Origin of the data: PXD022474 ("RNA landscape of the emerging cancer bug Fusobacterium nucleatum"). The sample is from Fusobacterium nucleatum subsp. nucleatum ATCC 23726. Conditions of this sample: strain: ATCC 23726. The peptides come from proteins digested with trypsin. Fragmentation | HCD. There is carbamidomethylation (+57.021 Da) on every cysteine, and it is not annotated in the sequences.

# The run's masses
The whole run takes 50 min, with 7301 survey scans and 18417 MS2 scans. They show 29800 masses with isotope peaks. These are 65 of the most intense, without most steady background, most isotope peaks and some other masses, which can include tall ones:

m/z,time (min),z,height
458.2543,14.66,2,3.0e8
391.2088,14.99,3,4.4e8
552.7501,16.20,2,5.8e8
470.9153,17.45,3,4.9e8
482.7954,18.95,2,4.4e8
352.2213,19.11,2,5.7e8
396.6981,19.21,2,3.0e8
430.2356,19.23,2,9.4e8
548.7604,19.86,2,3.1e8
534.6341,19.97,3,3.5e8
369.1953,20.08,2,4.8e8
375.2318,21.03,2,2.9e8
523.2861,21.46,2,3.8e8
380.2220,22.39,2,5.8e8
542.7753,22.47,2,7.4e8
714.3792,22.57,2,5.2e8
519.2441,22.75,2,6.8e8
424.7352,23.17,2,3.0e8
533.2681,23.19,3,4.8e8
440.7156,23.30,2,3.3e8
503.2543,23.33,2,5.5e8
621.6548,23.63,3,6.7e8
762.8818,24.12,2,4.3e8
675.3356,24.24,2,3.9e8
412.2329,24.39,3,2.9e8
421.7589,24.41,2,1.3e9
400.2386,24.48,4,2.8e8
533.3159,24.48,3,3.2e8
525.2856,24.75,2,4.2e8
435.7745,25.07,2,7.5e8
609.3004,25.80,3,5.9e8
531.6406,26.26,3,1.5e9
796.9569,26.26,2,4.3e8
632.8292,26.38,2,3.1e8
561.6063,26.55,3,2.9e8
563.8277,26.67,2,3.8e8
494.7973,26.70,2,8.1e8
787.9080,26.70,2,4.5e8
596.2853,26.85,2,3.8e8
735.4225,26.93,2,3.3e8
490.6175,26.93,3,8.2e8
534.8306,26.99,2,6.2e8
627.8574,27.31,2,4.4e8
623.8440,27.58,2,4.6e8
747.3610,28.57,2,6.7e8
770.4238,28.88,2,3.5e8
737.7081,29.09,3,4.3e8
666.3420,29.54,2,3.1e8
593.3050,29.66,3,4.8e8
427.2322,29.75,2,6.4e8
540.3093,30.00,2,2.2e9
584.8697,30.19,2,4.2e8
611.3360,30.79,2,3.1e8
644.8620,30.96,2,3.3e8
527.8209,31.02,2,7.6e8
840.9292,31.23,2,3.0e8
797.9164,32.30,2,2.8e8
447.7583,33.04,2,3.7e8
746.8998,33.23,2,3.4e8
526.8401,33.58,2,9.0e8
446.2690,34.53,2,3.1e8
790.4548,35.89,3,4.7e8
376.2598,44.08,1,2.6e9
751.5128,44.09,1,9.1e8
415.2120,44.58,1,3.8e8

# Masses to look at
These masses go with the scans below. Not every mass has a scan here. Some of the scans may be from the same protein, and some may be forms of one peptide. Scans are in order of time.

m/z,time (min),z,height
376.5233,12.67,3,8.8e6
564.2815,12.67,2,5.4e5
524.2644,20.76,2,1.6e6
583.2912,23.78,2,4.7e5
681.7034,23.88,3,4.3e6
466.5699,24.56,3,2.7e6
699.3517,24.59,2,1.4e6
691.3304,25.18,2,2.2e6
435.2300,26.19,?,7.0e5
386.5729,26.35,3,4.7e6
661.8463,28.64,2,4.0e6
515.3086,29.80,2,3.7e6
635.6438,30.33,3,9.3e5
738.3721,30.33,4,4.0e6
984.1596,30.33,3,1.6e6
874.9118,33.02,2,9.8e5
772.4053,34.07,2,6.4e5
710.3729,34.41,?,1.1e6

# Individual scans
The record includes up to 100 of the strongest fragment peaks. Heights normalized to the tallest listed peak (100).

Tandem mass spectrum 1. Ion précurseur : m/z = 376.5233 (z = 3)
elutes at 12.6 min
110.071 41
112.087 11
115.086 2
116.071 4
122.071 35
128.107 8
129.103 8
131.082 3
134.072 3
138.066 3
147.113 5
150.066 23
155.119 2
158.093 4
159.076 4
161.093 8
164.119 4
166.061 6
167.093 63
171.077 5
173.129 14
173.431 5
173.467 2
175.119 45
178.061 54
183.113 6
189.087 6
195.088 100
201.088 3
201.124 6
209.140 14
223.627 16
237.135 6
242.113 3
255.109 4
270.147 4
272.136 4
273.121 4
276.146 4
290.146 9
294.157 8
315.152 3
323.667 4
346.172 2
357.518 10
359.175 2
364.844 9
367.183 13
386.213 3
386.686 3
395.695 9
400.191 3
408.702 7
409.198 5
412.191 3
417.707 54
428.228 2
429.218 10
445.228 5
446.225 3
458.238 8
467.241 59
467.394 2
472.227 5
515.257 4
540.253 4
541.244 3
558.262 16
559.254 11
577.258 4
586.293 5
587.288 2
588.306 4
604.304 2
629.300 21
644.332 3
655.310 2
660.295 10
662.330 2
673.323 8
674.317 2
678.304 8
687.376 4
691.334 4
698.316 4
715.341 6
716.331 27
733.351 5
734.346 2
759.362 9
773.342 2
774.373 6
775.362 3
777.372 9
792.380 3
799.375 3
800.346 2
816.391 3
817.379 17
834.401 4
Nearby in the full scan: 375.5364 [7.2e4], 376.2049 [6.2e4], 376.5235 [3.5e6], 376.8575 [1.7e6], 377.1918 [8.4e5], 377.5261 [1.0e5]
Peak annotations: 175.119 is y1; 290.146 is y2; 223.627 is y3(2+); 323.667 is y5(2+); 367.183 is y6(2+); 834.401 is y7; 417.707 is y7(2+); 467.241 is y8(2+); 357.518 is y9(3+); 195.088 is b2; 294.157 is b3; 158.093 is y1-NH3; 272.136 is y2-H2O; 273.121 is y2-NH3; 429.218 is y3-NH3; 558.262 is y4-NH3; 629.300 is y5-NH3; 315.152 is y5-NH3(2+); 716.331 is y6-NH3; 816.391 is y7-H2O; 817.379 is y7-NH3; 408.702 is y7-H2O(2+); 409.198 is y7-NH3(2+); 458.238 is y8-H2O(2+); 276.146 is b3-H2O; 167.093 is a2; 131.082 is internal SA-CO; 159.076 is internal SA; 161.093 is internal TS-CO; 171.077 is internal TS-H2O; 173.129 is internal VT-CO; 183.113 is internal VT-H2O; 189.087 is internal TS; 201.088 is internal AE; 201.124 is internal VT; 209.140 is internal HV-CO; 237.135 is internal HV; 110.071 is immonium H; 112.087 is immonium R-NH3
Possible peptides: {"GHVTSAERDR": "very high, 99%"}
Source protein: Metallo-beta-lactamase domain protein (fprA, D5RFV7)

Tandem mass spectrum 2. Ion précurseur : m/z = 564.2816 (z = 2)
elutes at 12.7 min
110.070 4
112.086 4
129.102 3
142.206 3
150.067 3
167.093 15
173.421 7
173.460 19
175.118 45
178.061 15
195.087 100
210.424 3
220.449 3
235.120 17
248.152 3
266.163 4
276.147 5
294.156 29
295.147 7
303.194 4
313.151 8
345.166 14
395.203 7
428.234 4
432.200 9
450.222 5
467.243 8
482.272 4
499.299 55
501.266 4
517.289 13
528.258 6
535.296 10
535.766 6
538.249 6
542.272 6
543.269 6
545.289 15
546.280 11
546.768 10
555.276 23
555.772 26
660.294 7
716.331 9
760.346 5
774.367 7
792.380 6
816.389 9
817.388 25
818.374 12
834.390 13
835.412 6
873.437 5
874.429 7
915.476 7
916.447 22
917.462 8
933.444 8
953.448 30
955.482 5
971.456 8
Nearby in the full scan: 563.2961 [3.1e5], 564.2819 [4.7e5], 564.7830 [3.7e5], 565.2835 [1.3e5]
The same neutral mass as scan 1, at another charge and at about the same time. The peaks in common include that scan's b2, b3, y1, y7 and y8(2+).
Peak annotations: 175.118 is y1; 834.390 is y7; 467.243 is y8(2+); 535.766 is y9(2+); 195.087 is b2; 294.156 is b3; 395.203 is b4; 953.448 is b9; 428.234 is y3-H2O; 716.331 is y6-NH3; 816.389 is y7-H2O; 817.388 is y7-NH3; 915.476 is y8-H2O; 916.447 is y8-NH3; 276.147 is b3-H2O; 167.093 is a2; 266.163 is a3; 555.276 is parent-H2O(2+); 555.772 is parent-NH3(2+); 110.070 is immonium H; 112.086 is immonium R-NH3
Possible peptides: {"GHVTSAERDR": "very high, 98%"}
Source protein: Metallo-beta-lactamase domain protein (fprA, D5RFV7)

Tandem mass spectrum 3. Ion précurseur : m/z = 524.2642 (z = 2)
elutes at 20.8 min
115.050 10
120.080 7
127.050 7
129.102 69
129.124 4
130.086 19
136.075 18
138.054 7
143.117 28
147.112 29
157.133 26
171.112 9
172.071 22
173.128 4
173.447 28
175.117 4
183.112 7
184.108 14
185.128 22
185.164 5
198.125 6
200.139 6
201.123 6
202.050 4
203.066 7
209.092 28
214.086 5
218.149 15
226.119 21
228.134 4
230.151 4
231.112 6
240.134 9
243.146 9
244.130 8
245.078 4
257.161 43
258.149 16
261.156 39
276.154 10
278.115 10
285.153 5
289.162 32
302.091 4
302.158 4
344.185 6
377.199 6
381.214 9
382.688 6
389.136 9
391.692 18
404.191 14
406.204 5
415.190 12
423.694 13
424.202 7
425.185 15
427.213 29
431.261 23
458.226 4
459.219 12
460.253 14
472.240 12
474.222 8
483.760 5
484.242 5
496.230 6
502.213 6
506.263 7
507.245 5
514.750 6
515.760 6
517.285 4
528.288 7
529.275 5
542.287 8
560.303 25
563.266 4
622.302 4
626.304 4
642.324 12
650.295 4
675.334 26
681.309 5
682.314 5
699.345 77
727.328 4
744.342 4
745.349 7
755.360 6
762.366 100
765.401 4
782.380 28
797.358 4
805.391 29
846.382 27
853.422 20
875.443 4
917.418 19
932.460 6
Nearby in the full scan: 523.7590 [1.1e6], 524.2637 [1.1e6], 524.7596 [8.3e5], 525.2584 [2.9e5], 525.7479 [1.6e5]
Peak annotations: 147.112 is y1; 218.149 is y2; 381.214 is y3; 528.288 is y4; 642.324 is y5; 805.391 is y6; 243.146 is b2; 406.204 is b3; 129.102 is y1-H2O; 130.086 is y1-NH3; 200.139 is y2-H2O; 201.123 is y2-NH3; 226.119 is b2-NH3; 650.295 is b5-NH3; 515.760 is parent-NH3(2+); 120.080 is immonium F; 136.075 is immonium Y
Possible peptides: {"NKYNFYAK": "high, 90%"}
Source protein: Rubredoxin (rbr, D5RD91)
Probably mixed in: GGGLSDEGLNK, 2+, precursor 523.76. Ions: 115.050 is b2; 172.071 is b3; 261.156 is y2; 285.153 is b4; 431.261 is y4; 560.303 is y5; 675.334 is y6; 762.366 is y7; 875.443 is y8

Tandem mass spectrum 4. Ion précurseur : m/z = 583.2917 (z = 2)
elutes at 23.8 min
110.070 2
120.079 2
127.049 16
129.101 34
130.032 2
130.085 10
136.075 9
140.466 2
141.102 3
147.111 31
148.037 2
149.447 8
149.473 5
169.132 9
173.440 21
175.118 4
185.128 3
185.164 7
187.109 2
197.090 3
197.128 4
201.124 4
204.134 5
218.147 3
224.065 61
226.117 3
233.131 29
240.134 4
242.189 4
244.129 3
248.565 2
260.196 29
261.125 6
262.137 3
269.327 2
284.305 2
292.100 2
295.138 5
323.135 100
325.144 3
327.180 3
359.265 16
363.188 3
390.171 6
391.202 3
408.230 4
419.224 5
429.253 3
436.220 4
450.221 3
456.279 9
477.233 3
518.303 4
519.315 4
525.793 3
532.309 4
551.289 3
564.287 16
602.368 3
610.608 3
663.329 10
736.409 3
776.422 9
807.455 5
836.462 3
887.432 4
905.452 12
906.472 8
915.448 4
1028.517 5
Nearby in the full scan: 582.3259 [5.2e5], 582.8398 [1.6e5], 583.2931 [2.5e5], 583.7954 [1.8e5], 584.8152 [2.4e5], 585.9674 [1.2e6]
Peak annotations: 147.111 is y1; 262.137 is y2; 363.188 is y3; 450.221 is y4; 663.329 is y6; 776.422 is y7; 905.452 is y8; 261.125 is b2; 390.171 is b3; 129.101 is y1-H2O; 130.085 is y1-NH3; 244.129 is y2-H2O; 197.128 is b2-CH4SO; 887.432 is b8-NH3; 233.131 is a2; 551.289 is parent-CH4SO(2+)
Possible peptides: {"M[Oxidation]IELVNSTDK": "very high, 99%"}
Source protein: Small ribosomal subunit protein uS10 (rpsJ, Q8RIF4)

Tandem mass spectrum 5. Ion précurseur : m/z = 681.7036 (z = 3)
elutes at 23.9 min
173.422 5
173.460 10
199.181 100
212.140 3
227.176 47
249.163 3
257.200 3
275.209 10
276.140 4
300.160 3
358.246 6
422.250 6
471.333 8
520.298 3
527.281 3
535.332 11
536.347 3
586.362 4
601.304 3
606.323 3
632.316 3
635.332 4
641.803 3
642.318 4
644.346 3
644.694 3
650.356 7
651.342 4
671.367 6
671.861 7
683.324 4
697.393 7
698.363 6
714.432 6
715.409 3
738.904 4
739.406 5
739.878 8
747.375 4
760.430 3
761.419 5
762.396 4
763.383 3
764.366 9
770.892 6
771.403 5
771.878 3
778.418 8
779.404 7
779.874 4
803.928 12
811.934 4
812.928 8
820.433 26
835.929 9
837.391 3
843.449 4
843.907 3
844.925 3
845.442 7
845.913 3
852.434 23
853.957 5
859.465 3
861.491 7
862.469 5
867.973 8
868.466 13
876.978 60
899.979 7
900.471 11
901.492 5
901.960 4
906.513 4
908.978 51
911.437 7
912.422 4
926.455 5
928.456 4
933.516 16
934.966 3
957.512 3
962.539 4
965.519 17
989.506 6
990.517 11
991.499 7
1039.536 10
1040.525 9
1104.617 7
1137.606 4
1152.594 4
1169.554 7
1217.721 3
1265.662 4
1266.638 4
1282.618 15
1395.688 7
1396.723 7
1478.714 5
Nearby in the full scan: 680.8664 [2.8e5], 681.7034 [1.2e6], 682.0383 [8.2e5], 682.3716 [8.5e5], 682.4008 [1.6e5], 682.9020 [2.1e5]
Peak annotations: none
Possible peptides: no peptide assigned

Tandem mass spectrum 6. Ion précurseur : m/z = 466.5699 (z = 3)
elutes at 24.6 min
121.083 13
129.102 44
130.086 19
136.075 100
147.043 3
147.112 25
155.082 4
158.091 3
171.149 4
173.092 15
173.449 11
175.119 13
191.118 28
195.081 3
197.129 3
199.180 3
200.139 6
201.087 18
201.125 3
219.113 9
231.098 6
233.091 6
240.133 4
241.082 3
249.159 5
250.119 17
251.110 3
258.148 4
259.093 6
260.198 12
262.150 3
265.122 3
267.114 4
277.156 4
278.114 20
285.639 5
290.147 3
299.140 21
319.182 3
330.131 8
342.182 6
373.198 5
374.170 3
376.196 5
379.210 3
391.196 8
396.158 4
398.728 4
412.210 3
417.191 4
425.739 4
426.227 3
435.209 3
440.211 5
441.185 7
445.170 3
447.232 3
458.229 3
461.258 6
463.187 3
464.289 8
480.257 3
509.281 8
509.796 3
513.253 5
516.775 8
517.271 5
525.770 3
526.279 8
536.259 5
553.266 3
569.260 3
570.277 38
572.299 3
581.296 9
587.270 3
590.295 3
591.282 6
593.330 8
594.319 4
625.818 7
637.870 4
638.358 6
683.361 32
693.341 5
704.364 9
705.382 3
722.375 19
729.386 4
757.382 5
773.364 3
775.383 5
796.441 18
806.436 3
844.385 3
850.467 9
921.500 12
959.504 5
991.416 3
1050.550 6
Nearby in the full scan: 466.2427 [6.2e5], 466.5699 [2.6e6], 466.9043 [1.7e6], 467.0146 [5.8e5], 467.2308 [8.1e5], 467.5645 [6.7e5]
Peak annotations: 147.112 is y1; 260.198 is y2; 464.289 is y4; 593.330 is y5; 722.375 is y6; 850.467 is y7; 425.739 is y7(2+); 921.500 is y8; 461.258 is y8(2+); 1050.550 is y9; 525.770 is y9(2+); 590.295 is y10(2+); 625.818 is y11(2+); 219.113 is b2; 129.102 is y1-H2O; 130.086 is y1-NH3; 704.364 is y6-H2O; 516.775 is y9-H2O(2+); 517.271 is y9-NH3(2+); 581.296 is y10-H2O(2+); 191.118 is a2; 330.131 is internal AEE; 458.229 is internal EEAK
Possible peptides: {"FAEEAKEEGFLK": "very high, 99%"}
Source protein: Rubredoxin (rbr, D5RD91)
Probably mixed in: YYNYLIGHNSR, 3+, precursor 467.23. Ions: 175.119 is y1; 262.150 is y2; 376.196 is y3; 513.253 is y4; 570.277 is y5; 683.361 is y6; 796.441 is y7; 959.504 is y8

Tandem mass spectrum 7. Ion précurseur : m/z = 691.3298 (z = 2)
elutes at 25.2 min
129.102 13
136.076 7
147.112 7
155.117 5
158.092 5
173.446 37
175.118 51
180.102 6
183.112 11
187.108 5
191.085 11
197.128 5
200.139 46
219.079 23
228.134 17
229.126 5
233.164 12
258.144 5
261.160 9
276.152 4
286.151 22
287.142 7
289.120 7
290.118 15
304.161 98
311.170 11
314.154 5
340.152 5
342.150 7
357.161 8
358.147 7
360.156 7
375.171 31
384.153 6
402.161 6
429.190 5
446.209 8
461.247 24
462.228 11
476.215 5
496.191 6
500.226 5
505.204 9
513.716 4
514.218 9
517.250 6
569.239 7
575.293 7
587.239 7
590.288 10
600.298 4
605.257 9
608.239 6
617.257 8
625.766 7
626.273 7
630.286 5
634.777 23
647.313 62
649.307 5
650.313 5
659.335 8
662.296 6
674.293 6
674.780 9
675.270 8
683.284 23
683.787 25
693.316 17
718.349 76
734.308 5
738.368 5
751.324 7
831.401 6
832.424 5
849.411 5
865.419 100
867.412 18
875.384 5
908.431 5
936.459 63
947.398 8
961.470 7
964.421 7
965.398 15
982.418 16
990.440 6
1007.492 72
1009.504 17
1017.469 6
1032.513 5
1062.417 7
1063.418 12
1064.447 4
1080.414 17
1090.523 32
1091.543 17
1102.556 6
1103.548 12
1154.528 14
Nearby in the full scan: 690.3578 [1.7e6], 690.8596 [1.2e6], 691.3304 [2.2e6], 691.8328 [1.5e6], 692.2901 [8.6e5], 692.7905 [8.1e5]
Peak annotations: 175.118 is y1; 461.247 is y4; 590.288 is y5; 647.313 is y6; 718.349 is y7; 865.419 is y8; 936.459 is y9; 1007.492 is y10; 1154.528 is y11; 228.134 is b2; 375.171 is b3; 446.209 is b4; 517.250 is b5; 158.092 is y1-NH3; 229.126 is y2-NH3; 630.286 is y6-NH3; 1090.523 is y11-CH4SO; 311.170 is b3-CH4SO; 357.161 is b3-H2O; 358.147 is b3-NH3; 990.440 is b10-H2O; 200.139 is a2; 659.335 is parent-CH4SO(2+); 191.085 is internal M[Oxidation]A-CO; 219.079 is internal M[Oxidation]A; 290.118 is internal M[Oxidation]AA; 402.161 is internal GESQ
Possible peptides: {"NLM[Oxidation]AAFAGESQAR": "very high, 99%"}
Source protein: Rubredoxin (rbr, D5RD91)

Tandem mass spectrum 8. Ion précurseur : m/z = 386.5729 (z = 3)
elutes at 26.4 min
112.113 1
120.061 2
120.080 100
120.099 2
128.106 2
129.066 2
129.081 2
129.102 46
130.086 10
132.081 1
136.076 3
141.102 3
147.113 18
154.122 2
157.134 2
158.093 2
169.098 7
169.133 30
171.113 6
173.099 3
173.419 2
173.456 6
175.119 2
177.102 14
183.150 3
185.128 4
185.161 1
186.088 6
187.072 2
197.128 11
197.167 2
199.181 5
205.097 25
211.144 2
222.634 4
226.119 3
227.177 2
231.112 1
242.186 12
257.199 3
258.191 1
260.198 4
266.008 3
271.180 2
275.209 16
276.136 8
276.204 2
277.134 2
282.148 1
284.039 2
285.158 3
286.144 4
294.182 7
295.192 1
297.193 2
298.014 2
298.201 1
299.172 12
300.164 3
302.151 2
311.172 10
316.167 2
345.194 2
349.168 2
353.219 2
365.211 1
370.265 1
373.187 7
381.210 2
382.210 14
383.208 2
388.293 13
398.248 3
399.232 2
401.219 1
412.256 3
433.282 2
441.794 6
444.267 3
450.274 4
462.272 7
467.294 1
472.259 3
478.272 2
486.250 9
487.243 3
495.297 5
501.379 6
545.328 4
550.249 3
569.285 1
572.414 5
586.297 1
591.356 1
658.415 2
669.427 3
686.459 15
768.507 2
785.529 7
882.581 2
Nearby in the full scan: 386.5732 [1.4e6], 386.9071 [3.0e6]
Peak annotations: 147.113 is y1; 275.209 is y2; 388.293 is y3; 501.379 is y4; 572.414 is y5; 686.459 is y6; 785.529 is y7; 882.581 is y8; 441.794 is y8(2+); 205.097 is b2; 276.136 is b3; 373.187 is b4; 472.259 is b5; 586.297 is b6; 129.102 is y1-H2O; 130.086 is y1-NH3; 257.199 is y2-H2O; 669.427 is y6-NH3; 768.507 is y7-NH3; 433.282 is y8-NH3(2+); 177.102 is a2; 345.194 is a4; 129.066 is internal GA; 141.102 is internal AP-CO; 157.134 is internal AI-CO; 158.093 is internal NA-CO; 169.098 is internal AP; 169.133 is internal PV-CO; 185.128 is internal AI; 186.088 is internal NA; 197.128 is internal PV; 199.181 is internal IL-CO; 226.119 is internal GAP; 227.177 is internal IL; 242.186 is internal LK; 285.158 is internal VNA; 299.172 is internal NAI; 311.172 is internal PVN; 382.210 is internal APVN; 412.256 is internal NAIL; 495.297 is internal PVNAI; 120.080 is immonium F
Possible peptides: {"FGAPVNAILKK": "very high, 99%"}
Source protein: Metallo-beta-lactamase domain protein (fprA, D5RFV7)

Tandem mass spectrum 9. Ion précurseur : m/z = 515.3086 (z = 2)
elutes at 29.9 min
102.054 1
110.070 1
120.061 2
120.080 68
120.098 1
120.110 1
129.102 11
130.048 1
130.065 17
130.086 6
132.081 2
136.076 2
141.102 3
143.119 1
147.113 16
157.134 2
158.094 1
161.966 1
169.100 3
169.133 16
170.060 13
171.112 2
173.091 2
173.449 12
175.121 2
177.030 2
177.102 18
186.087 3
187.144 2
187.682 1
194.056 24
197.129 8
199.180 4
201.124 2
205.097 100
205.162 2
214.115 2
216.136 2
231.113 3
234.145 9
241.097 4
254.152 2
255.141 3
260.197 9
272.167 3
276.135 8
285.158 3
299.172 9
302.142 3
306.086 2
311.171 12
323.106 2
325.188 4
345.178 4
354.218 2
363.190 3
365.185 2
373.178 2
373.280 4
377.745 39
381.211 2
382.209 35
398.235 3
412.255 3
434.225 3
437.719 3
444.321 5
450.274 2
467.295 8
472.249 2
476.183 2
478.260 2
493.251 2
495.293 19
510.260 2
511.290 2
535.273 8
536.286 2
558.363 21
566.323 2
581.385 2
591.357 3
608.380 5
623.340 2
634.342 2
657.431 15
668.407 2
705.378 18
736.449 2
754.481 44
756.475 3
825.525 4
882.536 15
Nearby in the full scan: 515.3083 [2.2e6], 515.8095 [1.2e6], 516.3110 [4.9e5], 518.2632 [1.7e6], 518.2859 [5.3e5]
Relative to scan 8, the neutral mass is about 128.09 Da lighter. Recurring here: that scan's b2, b3, b5 and y1. Shifted by that mass: scan 8's y3 to 260.197 (y2 here), y4 to 373.280 (y3 here), y5 to 444.321 (y4 here), y6 to 558.363 (y5 here), y7 to 657.431 (y6 here).
Peak annotations: 147.113 is y1; 260.197 is y2; 373.280 is y3; 444.321 is y4; 558.363 is y5; 657.431 is y6; 754.481 is y7; 377.745 is y7(2+); 825.525 is y8; 882.536 is y9; 205.097 is b2; 276.135 is b3; 472.249 is b5; 129.102 is y1-H2O; 130.086 is y1-NH3; 177.102 is a2; 158.094 is internal NA-CO; 169.133 is internal PV-CO; 186.087 is internal NA; 197.129 is internal PV; 285.158 is internal VNA; 299.172 is internal NAI; 311.171 is internal PVN; 325.188 is internal GAPV; 382.209 is internal APVN; 412.255 is internal NAIL; 495.293 is internal PVNAI; 608.380 is internal PVNAIL; 120.080 is immonium F
Possible peptides: {"FGAPVNAILK": "very high, 99%"}
Source protein: Metallo-beta-lactamase domain protein (fprA, D5RFV7)

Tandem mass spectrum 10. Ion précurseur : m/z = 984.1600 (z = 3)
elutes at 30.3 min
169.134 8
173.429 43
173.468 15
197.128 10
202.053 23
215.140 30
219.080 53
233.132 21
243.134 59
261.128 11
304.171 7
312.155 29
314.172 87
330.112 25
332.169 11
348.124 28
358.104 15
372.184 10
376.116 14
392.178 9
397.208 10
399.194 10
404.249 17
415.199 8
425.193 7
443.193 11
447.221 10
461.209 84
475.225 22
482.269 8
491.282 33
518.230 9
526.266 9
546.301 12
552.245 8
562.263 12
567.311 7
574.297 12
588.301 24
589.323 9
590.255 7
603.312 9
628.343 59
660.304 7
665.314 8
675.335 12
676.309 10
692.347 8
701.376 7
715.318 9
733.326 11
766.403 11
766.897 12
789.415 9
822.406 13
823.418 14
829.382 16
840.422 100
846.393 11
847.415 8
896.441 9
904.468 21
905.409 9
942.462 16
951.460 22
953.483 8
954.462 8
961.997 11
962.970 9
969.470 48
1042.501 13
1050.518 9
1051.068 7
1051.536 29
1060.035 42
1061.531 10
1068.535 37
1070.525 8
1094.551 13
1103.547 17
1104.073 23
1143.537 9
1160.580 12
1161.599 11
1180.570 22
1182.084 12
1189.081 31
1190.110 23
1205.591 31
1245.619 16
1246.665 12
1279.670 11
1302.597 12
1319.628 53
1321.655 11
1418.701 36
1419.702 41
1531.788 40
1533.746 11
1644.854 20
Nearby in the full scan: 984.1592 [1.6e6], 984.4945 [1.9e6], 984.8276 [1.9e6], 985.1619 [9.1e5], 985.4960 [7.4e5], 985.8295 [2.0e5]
Peak annotations: 404.249 is y4; 491.282 is y5; 628.343 is y6; 372.184 is y7(2+); 840.422 is y8; 969.470 is y9; 1068.535 is y10; 1205.591 is y11; 1319.628 is y12; 1418.701 is y13; 1531.788 is y14; 766.403 is y14(2+); 1644.854 is y15; 904.468 is y16(2+); 961.997 is y17(2+); 1060.035 is y19(2+); 1103.547 is y20(2+); 1160.580 is y21(2+); 1189.081 is y22(2+); 1245.619 is y23(2+); 243.134 is b2; 314.172 is b3; 461.209 is b4; 574.297 is b5; 1143.537 is b11; 1419.702 is b13; 822.406 is y8-H2O; 951.460 is y9-H2O; 1050.518 is y10-H2O; 526.266 is y10-NH3(2+); 1302.597 is y12-NH3; 953.483 is y17-NH3(2+); 1051.536 is y19-NH3(2+); 1094.551 is y20-H2O(2+); 1180.570 is y22-NH3(2+); 397.208 is b4-CH4SO; 443.193 is b4-H2O; 567.311 is b6-CH4SO; 215.140 is a2; 169.134 is internal PV-CO; 197.128 is internal PV; 219.080 is internal AM[Oxidation]; 233.132 is internal M[Oxidation]I-CO; 261.128 is internal M[Oxidation]I; 312.155 is internal PVD; 330.112 is internal EAM[Oxidation]-H2O; 348.124 is internal EAM[Oxidation]; 588.301 is internal PVDYI
Possible peptides: {"IEAM[Oxidation]IGNSPVDYIIVNHVEPDHSGSIK": "very high, 99%"}
Source protein: Metallo-beta-lactamase domain protein (fprA, D5RFV7)

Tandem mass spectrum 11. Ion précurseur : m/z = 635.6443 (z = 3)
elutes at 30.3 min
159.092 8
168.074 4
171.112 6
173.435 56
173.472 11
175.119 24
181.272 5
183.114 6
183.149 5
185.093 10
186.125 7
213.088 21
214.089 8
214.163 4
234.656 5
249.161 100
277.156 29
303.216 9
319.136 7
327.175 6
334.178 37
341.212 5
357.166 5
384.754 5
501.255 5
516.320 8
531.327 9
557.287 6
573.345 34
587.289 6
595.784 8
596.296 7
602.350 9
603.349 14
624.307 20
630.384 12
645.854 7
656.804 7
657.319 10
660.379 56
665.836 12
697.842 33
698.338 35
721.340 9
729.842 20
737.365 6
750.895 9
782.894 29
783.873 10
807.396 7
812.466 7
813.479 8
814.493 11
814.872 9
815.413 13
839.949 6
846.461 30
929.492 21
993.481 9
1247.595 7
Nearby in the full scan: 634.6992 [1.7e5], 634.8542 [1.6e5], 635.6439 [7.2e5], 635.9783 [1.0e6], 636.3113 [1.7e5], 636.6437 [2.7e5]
Peak annotations: 175.119 is y1; 303.216 is y2; 516.320 is y5; 573.345 is y6; 660.379 is y7; 846.461 is y8; 993.481 is y9; 729.842 is y13(2+); 814.872 is y15(2+); 277.156 is b2; 334.178 is b3; 929.492 is y9-CH4SO; 1247.595 is y12-CH4SO; 249.161 is a2; 171.112 is internal LG; 159.092 is immonium W
Possible peptides: {"YLGIFGNM[Oxidation]M[Oxidation]WSGGGVKR": "very high, 99%"}
Source protein: Metallo-beta-lactamase domain protein (fprA, D5RFV7)

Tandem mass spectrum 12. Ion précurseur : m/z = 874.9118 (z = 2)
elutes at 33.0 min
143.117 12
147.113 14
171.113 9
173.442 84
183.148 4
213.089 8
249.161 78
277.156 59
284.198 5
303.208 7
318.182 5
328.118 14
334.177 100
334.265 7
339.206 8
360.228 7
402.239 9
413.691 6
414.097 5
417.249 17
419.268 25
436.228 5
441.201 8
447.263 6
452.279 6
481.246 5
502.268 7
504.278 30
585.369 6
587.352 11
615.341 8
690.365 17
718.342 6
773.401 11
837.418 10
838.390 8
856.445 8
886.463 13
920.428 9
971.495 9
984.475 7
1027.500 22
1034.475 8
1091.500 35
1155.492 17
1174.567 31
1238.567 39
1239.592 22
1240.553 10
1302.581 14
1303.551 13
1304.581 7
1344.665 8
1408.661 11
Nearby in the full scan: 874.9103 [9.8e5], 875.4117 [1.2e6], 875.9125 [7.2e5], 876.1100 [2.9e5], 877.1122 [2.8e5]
Relative to scan 11, this peptide measures about 156.10 Da lighter. The peaks in common include scan 11's b2 and b3. Moved by the same mass: that scan's y2 to 147.113 (y1 here), y5 to 360.228 (y4 here), y6 to 417.249 (y5 here), y7 to 504.278 (y6 here), y8 to 690.365 (y7 here).
Peak annotations: 147.113 is y1; 303.208 is y3; 360.228 is y4; 417.249 is y5; 504.278 is y6; 690.365 is y7; 1155.492 is y11; 1302.581 is y12; 277.156 is b2; 334.177 is b3; 447.263 is b4; 773.401 is y8-CH4SO; 1034.475 is y10-CH4SO; 1091.500 is y11-CH4SO; 1238.567 is y12-CH4SO; 249.161 is a2; 419.268 is a4; 143.117 is internal LG-CO; 171.113 is internal LG; 284.198 is internal LGI; 318.182 is internal GIF
Possible peptides: {"YLGIFGNM[Oxidation]M[Oxidation]WSGGGVK": "very high, 99%"}
Source protein: Metallo-beta-lactamase domain protein (fprA, D5RFV7)

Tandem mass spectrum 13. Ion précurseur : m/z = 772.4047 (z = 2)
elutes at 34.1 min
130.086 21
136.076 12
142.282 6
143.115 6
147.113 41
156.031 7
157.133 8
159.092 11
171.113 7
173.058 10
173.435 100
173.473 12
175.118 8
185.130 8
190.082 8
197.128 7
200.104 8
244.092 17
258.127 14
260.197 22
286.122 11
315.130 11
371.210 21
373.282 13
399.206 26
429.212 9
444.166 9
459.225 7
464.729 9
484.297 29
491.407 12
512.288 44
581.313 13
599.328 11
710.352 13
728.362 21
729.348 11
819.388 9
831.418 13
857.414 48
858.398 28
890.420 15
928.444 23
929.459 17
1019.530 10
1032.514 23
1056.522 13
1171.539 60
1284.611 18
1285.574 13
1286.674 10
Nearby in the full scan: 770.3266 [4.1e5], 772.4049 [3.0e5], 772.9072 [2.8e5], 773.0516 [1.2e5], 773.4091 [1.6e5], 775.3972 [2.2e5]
Peak annotations: none
Possible peptides: no reliable match

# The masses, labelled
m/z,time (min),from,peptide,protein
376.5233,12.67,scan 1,GHVTSAERDR,fprA
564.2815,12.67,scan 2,GHVTSAERDR,fprA
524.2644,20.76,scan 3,NKYNFYAK,rbr
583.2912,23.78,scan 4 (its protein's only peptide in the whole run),M[Oxidation]IELVNSTDK,rpsJ (rests on one peptide)
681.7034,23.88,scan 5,unknown,-
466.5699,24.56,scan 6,FAEEAKEEGFLK,rbr
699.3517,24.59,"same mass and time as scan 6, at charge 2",FAEEAKEEGFLK,rbr
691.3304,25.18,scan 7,NLM[Oxidation]AAFAGESQAR,rbr
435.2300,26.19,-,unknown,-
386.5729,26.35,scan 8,FGAPVNAILKK,fprA
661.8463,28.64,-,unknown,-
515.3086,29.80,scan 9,FGAPVNAILK,fprA
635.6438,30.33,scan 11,YLGIFGNM[Oxidation]M[Oxidation]WSGGGVKR,fprA
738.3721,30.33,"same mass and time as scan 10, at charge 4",IEAM[Oxidation]IGNSPVDYIIVNHVEPDHSGSIK,fprA
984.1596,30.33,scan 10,IEAM[Oxidation]IGNSPVDYIIVNHVEPDHSGSIK,fprA
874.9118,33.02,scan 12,YLGIFGNM[Oxidation]M[Oxidation]WSGGGVK,fprA
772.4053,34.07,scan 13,unknown,-
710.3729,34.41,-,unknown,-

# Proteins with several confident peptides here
- Scans 1, 2, 8, 9, 10, 11 and 12: 6 peptides of Metallo-beta-lactamase domain protein (fprA, D5RFV7). These scans cover residues 64-90, 204-214, 339-355 and 377-386 of its 403 residues.
- Scans 3, 6 and 7: 3 peptides of Rubredoxin (rbr, D5RD91). These scans cover residues 19-39 and 101-112 of its 187 residues.